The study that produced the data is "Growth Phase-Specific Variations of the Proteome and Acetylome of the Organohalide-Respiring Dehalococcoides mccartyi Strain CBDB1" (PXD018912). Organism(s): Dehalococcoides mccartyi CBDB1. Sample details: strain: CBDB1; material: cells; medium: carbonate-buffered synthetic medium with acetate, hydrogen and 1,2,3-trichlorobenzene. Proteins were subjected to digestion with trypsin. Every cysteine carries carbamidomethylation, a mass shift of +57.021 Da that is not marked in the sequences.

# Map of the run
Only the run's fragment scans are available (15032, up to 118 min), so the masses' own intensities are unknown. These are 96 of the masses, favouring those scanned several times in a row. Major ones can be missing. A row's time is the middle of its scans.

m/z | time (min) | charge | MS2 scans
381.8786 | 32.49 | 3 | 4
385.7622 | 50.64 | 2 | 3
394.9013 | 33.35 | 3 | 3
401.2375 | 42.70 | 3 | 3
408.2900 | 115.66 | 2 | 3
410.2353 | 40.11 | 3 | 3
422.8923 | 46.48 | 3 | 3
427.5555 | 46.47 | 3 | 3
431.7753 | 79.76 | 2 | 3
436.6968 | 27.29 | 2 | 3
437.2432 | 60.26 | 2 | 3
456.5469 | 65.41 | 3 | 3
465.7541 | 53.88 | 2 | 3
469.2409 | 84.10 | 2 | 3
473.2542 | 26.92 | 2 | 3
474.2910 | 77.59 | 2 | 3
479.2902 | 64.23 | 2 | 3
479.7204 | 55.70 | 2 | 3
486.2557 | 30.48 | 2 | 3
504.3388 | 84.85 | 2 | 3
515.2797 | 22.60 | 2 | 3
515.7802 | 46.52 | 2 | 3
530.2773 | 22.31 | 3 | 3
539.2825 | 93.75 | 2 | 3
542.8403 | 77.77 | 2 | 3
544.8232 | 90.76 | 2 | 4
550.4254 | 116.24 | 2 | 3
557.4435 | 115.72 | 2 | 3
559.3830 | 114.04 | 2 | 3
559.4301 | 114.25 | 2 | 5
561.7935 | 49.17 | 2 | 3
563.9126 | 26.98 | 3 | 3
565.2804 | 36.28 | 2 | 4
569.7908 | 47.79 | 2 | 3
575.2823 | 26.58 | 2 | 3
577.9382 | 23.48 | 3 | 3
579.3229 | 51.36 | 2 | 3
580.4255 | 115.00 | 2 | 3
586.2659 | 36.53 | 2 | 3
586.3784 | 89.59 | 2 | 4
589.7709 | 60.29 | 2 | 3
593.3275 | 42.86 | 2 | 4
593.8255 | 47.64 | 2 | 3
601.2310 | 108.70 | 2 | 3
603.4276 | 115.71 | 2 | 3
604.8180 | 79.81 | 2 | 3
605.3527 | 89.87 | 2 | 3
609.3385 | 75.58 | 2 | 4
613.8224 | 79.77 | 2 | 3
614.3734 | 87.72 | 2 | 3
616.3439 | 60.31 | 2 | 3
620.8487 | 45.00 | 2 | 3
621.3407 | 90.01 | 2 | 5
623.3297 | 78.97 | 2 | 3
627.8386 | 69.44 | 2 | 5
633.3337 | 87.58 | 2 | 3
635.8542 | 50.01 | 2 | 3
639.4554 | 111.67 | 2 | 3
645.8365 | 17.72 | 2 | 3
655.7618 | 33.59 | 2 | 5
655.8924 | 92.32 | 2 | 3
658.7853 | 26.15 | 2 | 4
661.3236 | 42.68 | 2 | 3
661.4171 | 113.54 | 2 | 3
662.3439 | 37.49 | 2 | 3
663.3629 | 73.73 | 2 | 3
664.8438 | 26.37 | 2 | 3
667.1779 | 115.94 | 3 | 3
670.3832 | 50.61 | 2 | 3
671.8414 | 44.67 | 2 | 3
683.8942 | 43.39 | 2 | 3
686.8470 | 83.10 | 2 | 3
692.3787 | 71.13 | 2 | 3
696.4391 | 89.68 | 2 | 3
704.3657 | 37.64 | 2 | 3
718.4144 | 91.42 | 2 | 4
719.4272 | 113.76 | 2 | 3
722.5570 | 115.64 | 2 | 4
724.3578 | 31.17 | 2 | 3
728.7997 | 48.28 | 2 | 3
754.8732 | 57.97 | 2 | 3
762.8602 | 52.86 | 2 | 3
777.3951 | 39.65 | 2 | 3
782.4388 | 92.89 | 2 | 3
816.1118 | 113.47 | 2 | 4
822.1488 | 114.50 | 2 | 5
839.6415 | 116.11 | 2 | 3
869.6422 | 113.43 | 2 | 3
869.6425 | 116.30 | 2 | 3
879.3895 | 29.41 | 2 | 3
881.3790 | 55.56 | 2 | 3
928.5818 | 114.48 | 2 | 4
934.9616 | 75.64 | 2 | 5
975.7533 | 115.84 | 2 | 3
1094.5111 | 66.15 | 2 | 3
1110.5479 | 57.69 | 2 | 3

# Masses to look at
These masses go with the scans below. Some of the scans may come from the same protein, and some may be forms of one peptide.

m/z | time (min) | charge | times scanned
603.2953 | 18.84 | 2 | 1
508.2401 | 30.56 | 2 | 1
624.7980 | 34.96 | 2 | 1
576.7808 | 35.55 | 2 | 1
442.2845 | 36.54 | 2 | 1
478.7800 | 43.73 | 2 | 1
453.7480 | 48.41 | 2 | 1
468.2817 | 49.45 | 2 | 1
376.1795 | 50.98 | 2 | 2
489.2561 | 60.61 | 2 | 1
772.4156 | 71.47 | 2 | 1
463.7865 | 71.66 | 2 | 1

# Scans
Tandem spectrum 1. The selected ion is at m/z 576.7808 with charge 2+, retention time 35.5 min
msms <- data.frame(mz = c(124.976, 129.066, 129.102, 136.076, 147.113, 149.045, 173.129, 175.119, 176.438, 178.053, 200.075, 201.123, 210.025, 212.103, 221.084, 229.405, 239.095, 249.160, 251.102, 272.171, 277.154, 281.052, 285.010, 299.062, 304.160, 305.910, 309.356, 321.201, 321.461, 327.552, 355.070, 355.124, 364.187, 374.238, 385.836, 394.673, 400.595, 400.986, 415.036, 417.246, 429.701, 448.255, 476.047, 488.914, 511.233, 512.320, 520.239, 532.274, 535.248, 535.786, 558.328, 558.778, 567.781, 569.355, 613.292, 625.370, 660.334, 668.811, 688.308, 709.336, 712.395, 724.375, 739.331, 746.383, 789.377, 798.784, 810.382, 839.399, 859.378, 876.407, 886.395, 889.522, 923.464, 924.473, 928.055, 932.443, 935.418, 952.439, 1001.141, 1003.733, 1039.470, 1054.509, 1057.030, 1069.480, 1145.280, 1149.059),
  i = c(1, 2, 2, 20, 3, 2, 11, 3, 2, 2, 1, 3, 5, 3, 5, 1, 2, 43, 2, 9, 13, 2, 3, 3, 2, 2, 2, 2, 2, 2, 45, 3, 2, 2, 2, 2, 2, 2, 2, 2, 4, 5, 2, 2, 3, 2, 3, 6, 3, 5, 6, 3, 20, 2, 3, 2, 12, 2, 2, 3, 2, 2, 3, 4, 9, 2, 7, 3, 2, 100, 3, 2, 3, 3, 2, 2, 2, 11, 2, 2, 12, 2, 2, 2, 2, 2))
Assignments:
| m/z | ion |
|---|---|
| 876.407 | y7+ |
| 249.160 | a2+ |
| 136.076 | imm Y |
| 567.781 | precursor-H2O++ |
| 277.154 | b2+ |
| 1039.470 | y8+ |
| 660.334 | y5+ |
| 789.377 | y6+ |
| 532.274 | y4+ |
| 429.701 | y7-H2O++ |
| 511.233 | y8-H2O++ |
| 175.119 | y1+ |
| 520.239 | y8++ |
| 364.187 | b3+ |
| 417.246 | y3+ |
| 304.160 | y2+ |
| 859.378 | y7-NH3+ |
| 251.102 | YS internal |
First choice: LYSEQDIER
Assignment confidence: confident
Probable co-eluting peptide: QTITNM(+15.99)PFGK (2+), giving y1+ 147.113, y4+ 448.255, y6+ 709.336, y7+ 810.382, y8+ 923.464

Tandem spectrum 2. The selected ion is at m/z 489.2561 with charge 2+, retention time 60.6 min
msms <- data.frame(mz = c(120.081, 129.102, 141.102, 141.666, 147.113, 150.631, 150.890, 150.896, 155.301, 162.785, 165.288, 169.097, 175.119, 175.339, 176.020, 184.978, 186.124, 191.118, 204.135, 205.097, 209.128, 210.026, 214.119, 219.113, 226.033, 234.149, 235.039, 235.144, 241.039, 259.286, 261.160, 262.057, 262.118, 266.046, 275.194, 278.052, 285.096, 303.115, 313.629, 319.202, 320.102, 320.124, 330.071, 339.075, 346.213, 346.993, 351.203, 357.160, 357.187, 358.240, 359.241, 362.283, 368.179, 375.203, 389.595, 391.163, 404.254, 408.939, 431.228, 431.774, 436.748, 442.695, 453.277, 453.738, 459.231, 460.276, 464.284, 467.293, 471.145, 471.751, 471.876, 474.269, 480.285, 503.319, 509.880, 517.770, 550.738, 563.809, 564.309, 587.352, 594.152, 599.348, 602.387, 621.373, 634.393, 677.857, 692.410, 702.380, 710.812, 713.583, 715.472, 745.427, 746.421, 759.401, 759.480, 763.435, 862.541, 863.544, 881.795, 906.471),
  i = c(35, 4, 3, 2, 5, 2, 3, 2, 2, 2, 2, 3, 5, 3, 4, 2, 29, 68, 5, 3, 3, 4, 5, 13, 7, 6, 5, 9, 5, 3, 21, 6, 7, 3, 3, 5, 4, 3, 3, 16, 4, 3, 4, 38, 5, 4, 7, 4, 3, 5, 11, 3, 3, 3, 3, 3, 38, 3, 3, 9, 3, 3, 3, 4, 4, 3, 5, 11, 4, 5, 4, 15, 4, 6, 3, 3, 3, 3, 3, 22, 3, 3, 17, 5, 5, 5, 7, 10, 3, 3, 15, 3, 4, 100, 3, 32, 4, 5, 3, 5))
Assignments:
| m/z | ion |
|---|---|
| 759.401 | y7+ |
| 191.118 | a2+ |
| 120.081 | imm F |
| 587.352 | y5+ |
| 474.269 | y4+ |
| 219.113 | b2+ |
| 359.241 | y3+ |
| 702.380 | y6+ |
| 906.471 | y8+ |
| 175.119 | y1+ |
| 453.738 | y8++ |
| 320.124 | FGD internal |
| 391.163 | b4+ |
First choice: AFGDLDLAR
Assignment confidence: confident

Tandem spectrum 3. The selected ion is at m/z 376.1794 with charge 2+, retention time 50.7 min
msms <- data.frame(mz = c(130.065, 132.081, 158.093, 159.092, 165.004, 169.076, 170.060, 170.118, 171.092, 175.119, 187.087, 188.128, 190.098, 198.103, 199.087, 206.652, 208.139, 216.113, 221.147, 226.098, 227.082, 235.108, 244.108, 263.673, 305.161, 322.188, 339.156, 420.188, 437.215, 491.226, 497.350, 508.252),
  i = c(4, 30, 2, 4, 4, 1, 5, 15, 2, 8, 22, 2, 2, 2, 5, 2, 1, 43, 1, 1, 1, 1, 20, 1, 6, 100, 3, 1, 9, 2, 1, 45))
Assignments: no ion series assigned
First choice: no reliable match

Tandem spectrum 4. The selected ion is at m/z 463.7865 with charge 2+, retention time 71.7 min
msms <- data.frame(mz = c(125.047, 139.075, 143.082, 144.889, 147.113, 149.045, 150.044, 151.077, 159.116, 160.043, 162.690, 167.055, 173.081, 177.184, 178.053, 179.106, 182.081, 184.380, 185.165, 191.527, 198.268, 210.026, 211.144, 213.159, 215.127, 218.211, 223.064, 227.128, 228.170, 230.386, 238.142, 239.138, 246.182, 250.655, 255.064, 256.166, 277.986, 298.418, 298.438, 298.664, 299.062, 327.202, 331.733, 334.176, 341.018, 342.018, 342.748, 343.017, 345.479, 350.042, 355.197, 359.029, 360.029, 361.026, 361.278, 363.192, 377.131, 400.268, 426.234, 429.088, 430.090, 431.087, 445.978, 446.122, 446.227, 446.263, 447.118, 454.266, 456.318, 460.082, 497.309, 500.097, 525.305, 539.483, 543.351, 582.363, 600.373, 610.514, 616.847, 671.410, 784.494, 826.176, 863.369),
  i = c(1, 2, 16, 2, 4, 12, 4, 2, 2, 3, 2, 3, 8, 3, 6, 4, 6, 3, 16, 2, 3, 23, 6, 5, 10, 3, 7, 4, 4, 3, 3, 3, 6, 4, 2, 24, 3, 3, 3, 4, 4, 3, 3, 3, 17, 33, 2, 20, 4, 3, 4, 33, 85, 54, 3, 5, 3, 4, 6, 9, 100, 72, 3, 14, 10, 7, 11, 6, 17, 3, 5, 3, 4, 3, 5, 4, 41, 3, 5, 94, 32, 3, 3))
Assignments:
| m/z | ion |
|---|---|
| 671.410 | y7+ |
| 600.373 | y6+ |
| 784.494 | y8+ |
| 256.166 | b2+ |
| 456.318 | y4+ |
| 143.082 | b1+ |
| 246.182 | y2+ |
| 543.351 | y5+ |
| 355.197 | GSPL internal |
| 228.170 | a2+ |
| 582.363 | y6-H2O+ |
| 147.113 | y1+ |
| 327.202 | b3+ |
First choice: (+43.01)-VIAGSPLVK
Assignment confidence: fairly confident

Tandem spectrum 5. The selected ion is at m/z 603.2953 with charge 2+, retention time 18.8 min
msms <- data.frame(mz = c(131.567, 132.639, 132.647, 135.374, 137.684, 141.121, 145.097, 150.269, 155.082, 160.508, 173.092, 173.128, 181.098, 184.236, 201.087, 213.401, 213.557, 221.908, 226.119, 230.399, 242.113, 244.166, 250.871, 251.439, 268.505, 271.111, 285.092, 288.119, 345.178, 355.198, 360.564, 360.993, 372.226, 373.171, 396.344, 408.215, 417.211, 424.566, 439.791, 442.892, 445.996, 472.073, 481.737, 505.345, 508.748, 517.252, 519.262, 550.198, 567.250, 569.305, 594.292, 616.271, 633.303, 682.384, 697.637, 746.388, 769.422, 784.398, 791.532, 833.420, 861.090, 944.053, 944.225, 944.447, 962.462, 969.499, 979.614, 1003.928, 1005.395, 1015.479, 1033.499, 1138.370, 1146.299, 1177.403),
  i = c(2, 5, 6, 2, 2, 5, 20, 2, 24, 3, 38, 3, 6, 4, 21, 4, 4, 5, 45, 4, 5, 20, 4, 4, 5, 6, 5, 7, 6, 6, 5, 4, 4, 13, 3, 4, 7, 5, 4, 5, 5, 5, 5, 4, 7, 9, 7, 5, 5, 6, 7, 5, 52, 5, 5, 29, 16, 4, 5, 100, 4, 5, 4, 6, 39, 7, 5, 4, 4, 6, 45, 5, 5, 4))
Assignments:
| m/z | ion |
|---|---|
| 833.420 | y7+ |
| 633.303 | y5+ |
| 1033.499 | y9+ |
| 226.119 | b3-H2O+ |
| 962.462 | y8+ |
| 173.092 | b2+ |
| 746.388 | y6+ |
| 155.082 | b2-H2O+ |
| 201.087 | AE internal |
| 244.166 | y2+ |
| 145.097 | a2+ |
| 769.422 | y7-CH4SO+ |
| 373.171 | b4+ |
| 517.252 | y9++ |
| 519.262 | y4+ |
| 969.499 | y9-CH4SO+ |
| 288.119 | AES internal |
| 594.292 | precursor-H2O++ |
| 417.211 | y7++ |
| 569.305 | y5-CH4SO+ |
| 944.447 | y8-H2O+ |
| 355.198 | y3-NH3+ |
| 345.178 | a4+ |
| 481.737 | y8++ |
| 682.384 | y6-CH4SO+ |
| 616.271 | y5-NH3+ |
| 372.226 | y3+ |
First choice: ATAESLNM(+15.99)QPK
Assignment confidence: confident

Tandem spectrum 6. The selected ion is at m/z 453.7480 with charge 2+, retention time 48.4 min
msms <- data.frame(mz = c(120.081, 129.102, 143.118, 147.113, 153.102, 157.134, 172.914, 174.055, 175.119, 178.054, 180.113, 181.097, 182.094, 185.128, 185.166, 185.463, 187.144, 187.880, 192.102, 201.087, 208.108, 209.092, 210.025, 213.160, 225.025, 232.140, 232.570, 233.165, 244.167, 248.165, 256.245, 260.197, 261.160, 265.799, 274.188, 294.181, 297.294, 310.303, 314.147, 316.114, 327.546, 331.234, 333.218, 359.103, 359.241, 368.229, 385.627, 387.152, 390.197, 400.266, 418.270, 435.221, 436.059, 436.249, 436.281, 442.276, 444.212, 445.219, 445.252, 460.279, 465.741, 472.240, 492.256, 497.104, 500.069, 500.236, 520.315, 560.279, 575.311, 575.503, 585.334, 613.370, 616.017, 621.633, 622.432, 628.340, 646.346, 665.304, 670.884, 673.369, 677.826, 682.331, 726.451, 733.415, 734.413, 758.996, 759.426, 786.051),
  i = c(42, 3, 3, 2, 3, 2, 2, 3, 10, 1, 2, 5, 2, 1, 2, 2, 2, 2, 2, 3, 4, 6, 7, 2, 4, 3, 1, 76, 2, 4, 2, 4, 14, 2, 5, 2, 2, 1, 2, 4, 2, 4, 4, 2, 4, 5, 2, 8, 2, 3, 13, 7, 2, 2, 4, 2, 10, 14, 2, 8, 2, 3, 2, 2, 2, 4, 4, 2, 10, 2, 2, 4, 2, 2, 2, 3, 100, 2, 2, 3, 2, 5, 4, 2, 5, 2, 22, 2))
Assignments:
| m/z | ion |
|---|---|
| 646.346 | y6+ |
| 233.165 | a2+ |
| 120.081 | imm F |
| 759.426 | y7+ |
| 261.160 | b2+ |
| 575.311 | y5+ |
| 387.152 | ADEA internal |
| 460.279 | y4+ |
| 260.197 | y2+ |
| 316.114 | ADE internal |
| 331.234 | y3+ |
| 129.102 | y1-H2O+ |
| 201.087 | EA internal |
| 628.340 | y6-H2O+ |
| 157.134 | LA-CO internal |
| 147.113 | y1+ |
| 185.128 | LA internal |
First choice: FLADEALK
Assignment confidence: fairly confident

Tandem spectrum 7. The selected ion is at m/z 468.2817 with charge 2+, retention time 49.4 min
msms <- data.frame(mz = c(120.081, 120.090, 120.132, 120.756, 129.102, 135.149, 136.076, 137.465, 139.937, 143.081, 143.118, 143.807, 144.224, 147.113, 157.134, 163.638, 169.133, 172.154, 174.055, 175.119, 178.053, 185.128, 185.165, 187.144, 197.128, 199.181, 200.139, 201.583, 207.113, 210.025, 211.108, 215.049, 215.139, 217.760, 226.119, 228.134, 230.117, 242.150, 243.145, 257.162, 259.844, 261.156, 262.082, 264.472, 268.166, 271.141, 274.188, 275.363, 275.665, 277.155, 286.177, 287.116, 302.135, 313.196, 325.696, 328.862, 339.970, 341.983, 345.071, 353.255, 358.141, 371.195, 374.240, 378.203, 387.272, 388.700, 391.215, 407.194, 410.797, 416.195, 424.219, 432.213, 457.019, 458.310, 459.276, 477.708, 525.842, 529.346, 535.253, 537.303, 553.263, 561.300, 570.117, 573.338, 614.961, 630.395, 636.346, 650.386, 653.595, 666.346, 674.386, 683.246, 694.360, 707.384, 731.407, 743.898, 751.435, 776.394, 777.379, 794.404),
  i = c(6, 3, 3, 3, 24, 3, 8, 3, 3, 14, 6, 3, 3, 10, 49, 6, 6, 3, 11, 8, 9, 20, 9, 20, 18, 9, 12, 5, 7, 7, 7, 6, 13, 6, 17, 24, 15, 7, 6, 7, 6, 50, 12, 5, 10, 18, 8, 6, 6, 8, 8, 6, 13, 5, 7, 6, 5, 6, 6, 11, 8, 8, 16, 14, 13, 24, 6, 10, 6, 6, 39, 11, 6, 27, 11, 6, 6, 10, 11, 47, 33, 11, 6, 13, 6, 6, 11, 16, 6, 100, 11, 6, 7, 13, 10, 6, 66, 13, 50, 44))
Assignments:
| m/z | ion |
|---|---|
| 751.435 | y6+ |
| 261.156 | y2+ |
| 157.134 | a2+ |
| 537.303 | y4+ |
| 129.102 | y1-H2O+ |
| 185.128 | b2+ |
| 374.240 | y3+ |
| 650.386 | y5+ |
| 378.203 | TIY internal |
| 459.276 | precursor-H2O++ |
| 147.113 | y1+ |
| 268.166 | b3-H2O+ |
| 136.076 | imm Y |
| 286.177 | b3+ |
| 325.696 | y5++ |
| 243.145 | y2-H2O+ |
First choice: ALTIYINK
Assignment confidence: confident

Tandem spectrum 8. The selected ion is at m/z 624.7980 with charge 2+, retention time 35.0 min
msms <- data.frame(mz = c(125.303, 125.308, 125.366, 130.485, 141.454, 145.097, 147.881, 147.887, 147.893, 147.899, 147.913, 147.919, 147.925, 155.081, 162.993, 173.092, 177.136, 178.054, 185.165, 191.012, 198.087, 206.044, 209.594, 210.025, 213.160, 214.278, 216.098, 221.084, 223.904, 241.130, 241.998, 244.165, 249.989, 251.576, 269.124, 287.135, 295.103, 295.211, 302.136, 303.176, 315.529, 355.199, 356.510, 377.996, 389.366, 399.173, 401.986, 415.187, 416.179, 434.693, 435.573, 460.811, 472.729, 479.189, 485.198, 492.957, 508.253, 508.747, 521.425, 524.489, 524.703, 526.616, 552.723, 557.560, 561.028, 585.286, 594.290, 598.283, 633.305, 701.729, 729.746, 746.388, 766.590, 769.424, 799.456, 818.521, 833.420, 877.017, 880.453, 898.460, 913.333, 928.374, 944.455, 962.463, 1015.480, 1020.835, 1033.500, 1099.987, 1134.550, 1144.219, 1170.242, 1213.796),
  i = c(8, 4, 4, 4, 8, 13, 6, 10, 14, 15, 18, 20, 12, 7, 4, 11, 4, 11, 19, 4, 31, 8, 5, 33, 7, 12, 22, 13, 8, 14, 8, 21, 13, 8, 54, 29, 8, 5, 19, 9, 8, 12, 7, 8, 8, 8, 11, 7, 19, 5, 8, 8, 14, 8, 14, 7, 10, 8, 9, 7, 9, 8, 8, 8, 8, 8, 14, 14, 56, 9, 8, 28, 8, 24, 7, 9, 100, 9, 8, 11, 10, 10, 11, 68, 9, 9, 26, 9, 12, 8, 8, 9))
Compared with scan 5, this peptide measures about 43.01 Da heavier. Shared peaks include that scan's y2+, y5+, y6+, y7+, y8+ and y9+. Shifted by that mass: that scan's b2+ to 216.098, b4+ to 416.179.
Assignments:
| m/z | ion |
|---|---|
| 833.420 | y7+ |
| 962.463 | y8+ |
| 633.305 | y5+ |
| 269.124 | b3-H2O+ |
| 198.087 | b2-H2O+ |
| 287.135 | b3+ |
| 746.388 | y6+ |
| 1033.500 | y9+ |
| 769.424 | y7-CH4SO+ |
| 216.098 | b2+ |
| 244.165 | y2+ |
| 416.179 | b4+ |
| 302.136 | TAE internal |
| 485.198 | b5-H2O+ |
| 598.283 | b6-H2O+ |
| 472.729 | y8-H2O++ |
| 145.097 | TA-CO internal |
| 355.199 | y3-NH3+ |
| 1134.550 | y10+ |
| 944.455 | y8-H2O+ |
| 898.460 | y8-CH4SO+ |
| 173.092 | TA internal |
| 508.253 | y9-H2O++ |
| 155.081 | TA-H2O internal |
First choice: (+43.01)-ATAESLNM(+15.99)QPK
Assignment confidence: fairly confident

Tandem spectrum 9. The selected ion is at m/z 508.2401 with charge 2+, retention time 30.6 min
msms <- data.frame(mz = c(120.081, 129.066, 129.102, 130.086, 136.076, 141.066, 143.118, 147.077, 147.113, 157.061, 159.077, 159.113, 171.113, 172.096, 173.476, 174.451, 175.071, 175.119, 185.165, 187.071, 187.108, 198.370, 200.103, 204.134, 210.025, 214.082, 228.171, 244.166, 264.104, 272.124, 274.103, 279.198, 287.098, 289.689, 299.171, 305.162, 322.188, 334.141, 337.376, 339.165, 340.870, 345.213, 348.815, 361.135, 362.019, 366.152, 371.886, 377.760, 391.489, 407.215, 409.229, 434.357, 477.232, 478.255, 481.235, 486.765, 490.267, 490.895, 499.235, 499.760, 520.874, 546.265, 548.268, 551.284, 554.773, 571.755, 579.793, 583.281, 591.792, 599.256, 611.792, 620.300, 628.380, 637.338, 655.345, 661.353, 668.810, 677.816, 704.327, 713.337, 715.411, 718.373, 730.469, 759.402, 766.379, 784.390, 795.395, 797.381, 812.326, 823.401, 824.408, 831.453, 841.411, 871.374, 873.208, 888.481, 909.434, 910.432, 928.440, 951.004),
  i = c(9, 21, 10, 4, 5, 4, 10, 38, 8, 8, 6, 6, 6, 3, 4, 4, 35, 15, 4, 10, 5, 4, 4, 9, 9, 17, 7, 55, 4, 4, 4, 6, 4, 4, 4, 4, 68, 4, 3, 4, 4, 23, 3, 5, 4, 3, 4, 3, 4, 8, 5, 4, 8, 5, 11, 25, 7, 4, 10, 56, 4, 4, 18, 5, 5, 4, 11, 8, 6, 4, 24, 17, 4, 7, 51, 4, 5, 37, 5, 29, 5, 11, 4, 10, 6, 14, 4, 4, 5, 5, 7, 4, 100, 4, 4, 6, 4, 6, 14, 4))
Assignments:
| m/z | ion |
|---|---|
| 841.411 | y7+ |
| 244.166 | y2+ |
| 655.345 | y5+ |
| 147.077 | a2+ |
| 175.071 | b2+ |
| 345.213 | y3+ |
| 214.082 | b3-H2O+ |
| 784.390 | y6+ |
| 928.440 | y8+ |
| 129.102 | y1-H2O+ |
| 499.235 | precursor-H2O++ |
| 120.081 | imm F |
| 157.061 | b2-H2O+ |
| 147.113 | y1+ |
| 490.267 | y4-H2O+ |
| 637.338 | y5-H2O+ |
| 910.432 | y8-H2O+ |
| 766.379 | y6-H2O+ |
| 361.135 | b4+ |
| 136.076 | imm Y |
| 823.401 | y7-H2O+ |
| 274.103 | SGE internal |
| 334.141 | GEF internal |
| 130.086 | y1-NH3+ |
First choice: SSGEFYTPK
Assignment confidence: confident

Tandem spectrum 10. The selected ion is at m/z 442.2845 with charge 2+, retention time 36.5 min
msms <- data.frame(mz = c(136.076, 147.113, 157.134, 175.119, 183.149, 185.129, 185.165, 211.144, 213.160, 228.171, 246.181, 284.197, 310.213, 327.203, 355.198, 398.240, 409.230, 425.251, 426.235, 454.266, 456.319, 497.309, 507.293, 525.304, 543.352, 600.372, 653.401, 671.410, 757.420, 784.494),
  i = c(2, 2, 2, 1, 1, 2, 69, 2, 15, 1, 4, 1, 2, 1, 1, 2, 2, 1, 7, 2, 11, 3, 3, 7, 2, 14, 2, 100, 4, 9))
Against scan 4, this peptide measures about 43.00 Da lighter. Recurring here: that scan's y1+, y2+, y4+, y5+, y6+, y7+ and y8+. Shifted by that mass: that scan's b2+ to 213.160, b3+ to 284.197.
Assignments:
| m/z | ion |
|---|---|
| 671.410 | y7+ |
| 185.165 | a2+ |
| 213.160 | b2+ |
| 600.372 | y6+ |
| 456.319 | y4+ |
| 784.494 | y8+ |
| 525.304 | b6+ |
| 246.181 | y2+ |
| 507.293 | b6-H2O+ |
| 497.309 | a6+ |
| 543.352 | y5+ |
| 653.401 | y7-H2O+ |
| 147.113 | y1+ |
| 310.213 | PLV internal |
| 185.129 | IA internal |
| 211.144 | PL internal |
| 157.134 | IA-CO internal |
| 183.149 | PL-CO internal |
| 355.198 | GSPL internal |
| 327.203 | y7-H2O++ |
| 284.197 | b3+ |
| 228.171 | y2-H2O+ |
First choice: VIAGSPLVK
Assignment confidence: confident

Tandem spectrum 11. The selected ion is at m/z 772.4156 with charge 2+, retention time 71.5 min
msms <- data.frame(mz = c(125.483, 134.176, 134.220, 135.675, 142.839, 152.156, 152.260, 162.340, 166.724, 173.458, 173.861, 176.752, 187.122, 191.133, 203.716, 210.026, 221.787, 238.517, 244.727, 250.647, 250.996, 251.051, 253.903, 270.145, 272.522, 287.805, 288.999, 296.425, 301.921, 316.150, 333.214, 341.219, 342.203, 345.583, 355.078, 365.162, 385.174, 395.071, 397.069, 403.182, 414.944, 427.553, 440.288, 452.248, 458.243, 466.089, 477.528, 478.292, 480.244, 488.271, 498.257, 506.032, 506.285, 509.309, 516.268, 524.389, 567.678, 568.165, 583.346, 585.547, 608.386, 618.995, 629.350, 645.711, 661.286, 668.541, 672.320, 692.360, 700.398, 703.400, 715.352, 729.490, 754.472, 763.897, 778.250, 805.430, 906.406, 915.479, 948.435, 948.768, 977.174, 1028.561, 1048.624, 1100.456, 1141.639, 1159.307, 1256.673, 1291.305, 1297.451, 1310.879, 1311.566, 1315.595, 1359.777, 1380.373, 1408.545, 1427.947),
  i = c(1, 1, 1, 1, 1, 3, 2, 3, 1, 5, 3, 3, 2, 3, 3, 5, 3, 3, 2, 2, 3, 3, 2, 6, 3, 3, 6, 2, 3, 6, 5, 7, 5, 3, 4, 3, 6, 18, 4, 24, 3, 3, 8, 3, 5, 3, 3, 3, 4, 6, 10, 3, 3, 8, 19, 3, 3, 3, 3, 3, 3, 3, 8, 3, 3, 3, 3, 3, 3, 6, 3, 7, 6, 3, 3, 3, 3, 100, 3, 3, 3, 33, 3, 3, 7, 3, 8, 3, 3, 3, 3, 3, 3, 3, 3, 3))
Assignments:
| m/z | ion |
|---|---|
| 915.479 | y9+ |
| 1028.561 | y10+ |
| 403.182 | b4+ |
| 516.268 | b5+ |
| 498.257 | b5-H2O+ |
| 1256.673 | y12+ |
| 629.350 | b6+ |
| 1141.639 | y11+ |
| 270.145 | b3-H2O+ |
| 703.400 | y7+ |
| 385.174 | b4-H2O+ |
| 316.150 | SID internal |
| 488.271 | a5+ |
| 342.203 | IDI internal |
| 458.243 | y9++ |
| 763.897 | precursor-NH3++ |
First choice: SSIDILPDGSITTPK
Assignment confidence: fairly confident

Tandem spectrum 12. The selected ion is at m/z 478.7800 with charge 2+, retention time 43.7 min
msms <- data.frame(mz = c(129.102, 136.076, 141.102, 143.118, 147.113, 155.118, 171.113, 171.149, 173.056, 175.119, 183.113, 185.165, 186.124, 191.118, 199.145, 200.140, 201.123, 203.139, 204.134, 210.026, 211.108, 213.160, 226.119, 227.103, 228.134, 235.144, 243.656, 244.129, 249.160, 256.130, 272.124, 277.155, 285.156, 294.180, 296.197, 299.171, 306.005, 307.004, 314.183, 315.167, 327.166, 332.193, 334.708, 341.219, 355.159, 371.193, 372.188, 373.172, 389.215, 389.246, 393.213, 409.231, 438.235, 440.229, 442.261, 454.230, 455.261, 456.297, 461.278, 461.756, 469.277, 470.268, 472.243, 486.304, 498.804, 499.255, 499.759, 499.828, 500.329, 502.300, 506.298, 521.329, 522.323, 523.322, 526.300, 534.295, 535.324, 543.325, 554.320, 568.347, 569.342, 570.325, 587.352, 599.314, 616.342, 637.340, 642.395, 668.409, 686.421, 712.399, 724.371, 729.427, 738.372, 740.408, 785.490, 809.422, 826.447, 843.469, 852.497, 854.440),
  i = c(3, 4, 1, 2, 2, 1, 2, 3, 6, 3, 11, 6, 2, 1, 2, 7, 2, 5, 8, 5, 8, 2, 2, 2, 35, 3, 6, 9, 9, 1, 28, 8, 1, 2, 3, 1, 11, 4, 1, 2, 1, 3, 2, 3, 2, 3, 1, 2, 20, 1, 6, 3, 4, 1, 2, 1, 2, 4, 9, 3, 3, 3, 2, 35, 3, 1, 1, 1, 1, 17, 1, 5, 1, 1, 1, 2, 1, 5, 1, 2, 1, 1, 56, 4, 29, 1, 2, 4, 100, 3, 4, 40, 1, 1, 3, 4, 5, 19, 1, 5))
Assignments:
| m/z | ion |
|---|---|
| 729.427 | y7+ |
| 228.134 | b2+ |
| 616.342 | y6+ |
| 389.215 | y4+ |
| 843.469 | y8+ |
| 502.300 | y5+ |
| 211.108 | b2-NH3+ |
| 204.134 | y2+ |
| 200.140 | a2+ |
| 826.447 | y8-NH3+ |
| 599.314 | y6-NH3+ |
| 438.235 | b4-NH3+ |
| 341.219 | b3+ |
| 470.268 | precursor-NH3++ |
| 129.102 | y1-H2O+ |
| 712.399 | y7-NH3+ |
| 332.193 | y3+ |
| 315.167 | y3-NH3+ |
| 147.113 | y1+ |
| 568.347 | b5+ |
| 455.261 | b4+ |
| 186.124 | y2-H2O+ |
| 299.171 | LGQ internal |
| 314.183 | y3-H2O+ |
| 372.188 | y4-NH3+ |
| 285.156 | NLG internal |
First choice: LNLNLGQGK
Assignment confidence: confident

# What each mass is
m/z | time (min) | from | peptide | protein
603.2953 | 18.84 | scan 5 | ATAESLNM(+15.99)QPK | argJ
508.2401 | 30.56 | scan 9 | SSGEFYTPK | cbdbA104
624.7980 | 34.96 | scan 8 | (+43.01)-ATAESLNM(+15.99)QPK | argJ
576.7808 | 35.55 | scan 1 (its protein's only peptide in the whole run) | LYSEQDIER | Transcriptional regulator, MerR family (A0A916KNA3) (rests on one peptide)
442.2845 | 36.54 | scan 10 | VIAGSPLVK | argJ
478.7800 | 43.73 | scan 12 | LNLNLGQGK | argJ
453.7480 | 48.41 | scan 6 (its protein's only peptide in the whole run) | FLADEALK | pyrK (rests on one peptide)
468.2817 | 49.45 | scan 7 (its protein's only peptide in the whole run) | ALTIYINK | cbdbB30 (rests on one peptide)
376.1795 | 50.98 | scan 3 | not assigned | -
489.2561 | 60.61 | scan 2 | AFGDLDLAR | cbdbA104
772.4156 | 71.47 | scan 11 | SSIDILPDGSITTPK | argJ
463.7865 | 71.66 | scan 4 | (+43.01)-VIAGSPLVK | argJ

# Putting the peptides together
- Scans 2 and 9: 2 peptides of site-specific DNA-methyltransferase (adenine-specific) (cbdbA104, A0A916KLH0). These scans cover residues 179-187 and 449-457 of its 645 residues.
- Scans 4, 5, 8, 10, 11 and 12: 4 peptides of Arginine biosynthesis bifunctional protein ArgJ (argJ, Q3ZYG4). These scans cover residues 3-17, 103-113, 303-311 and 376-384 of its 405 residues.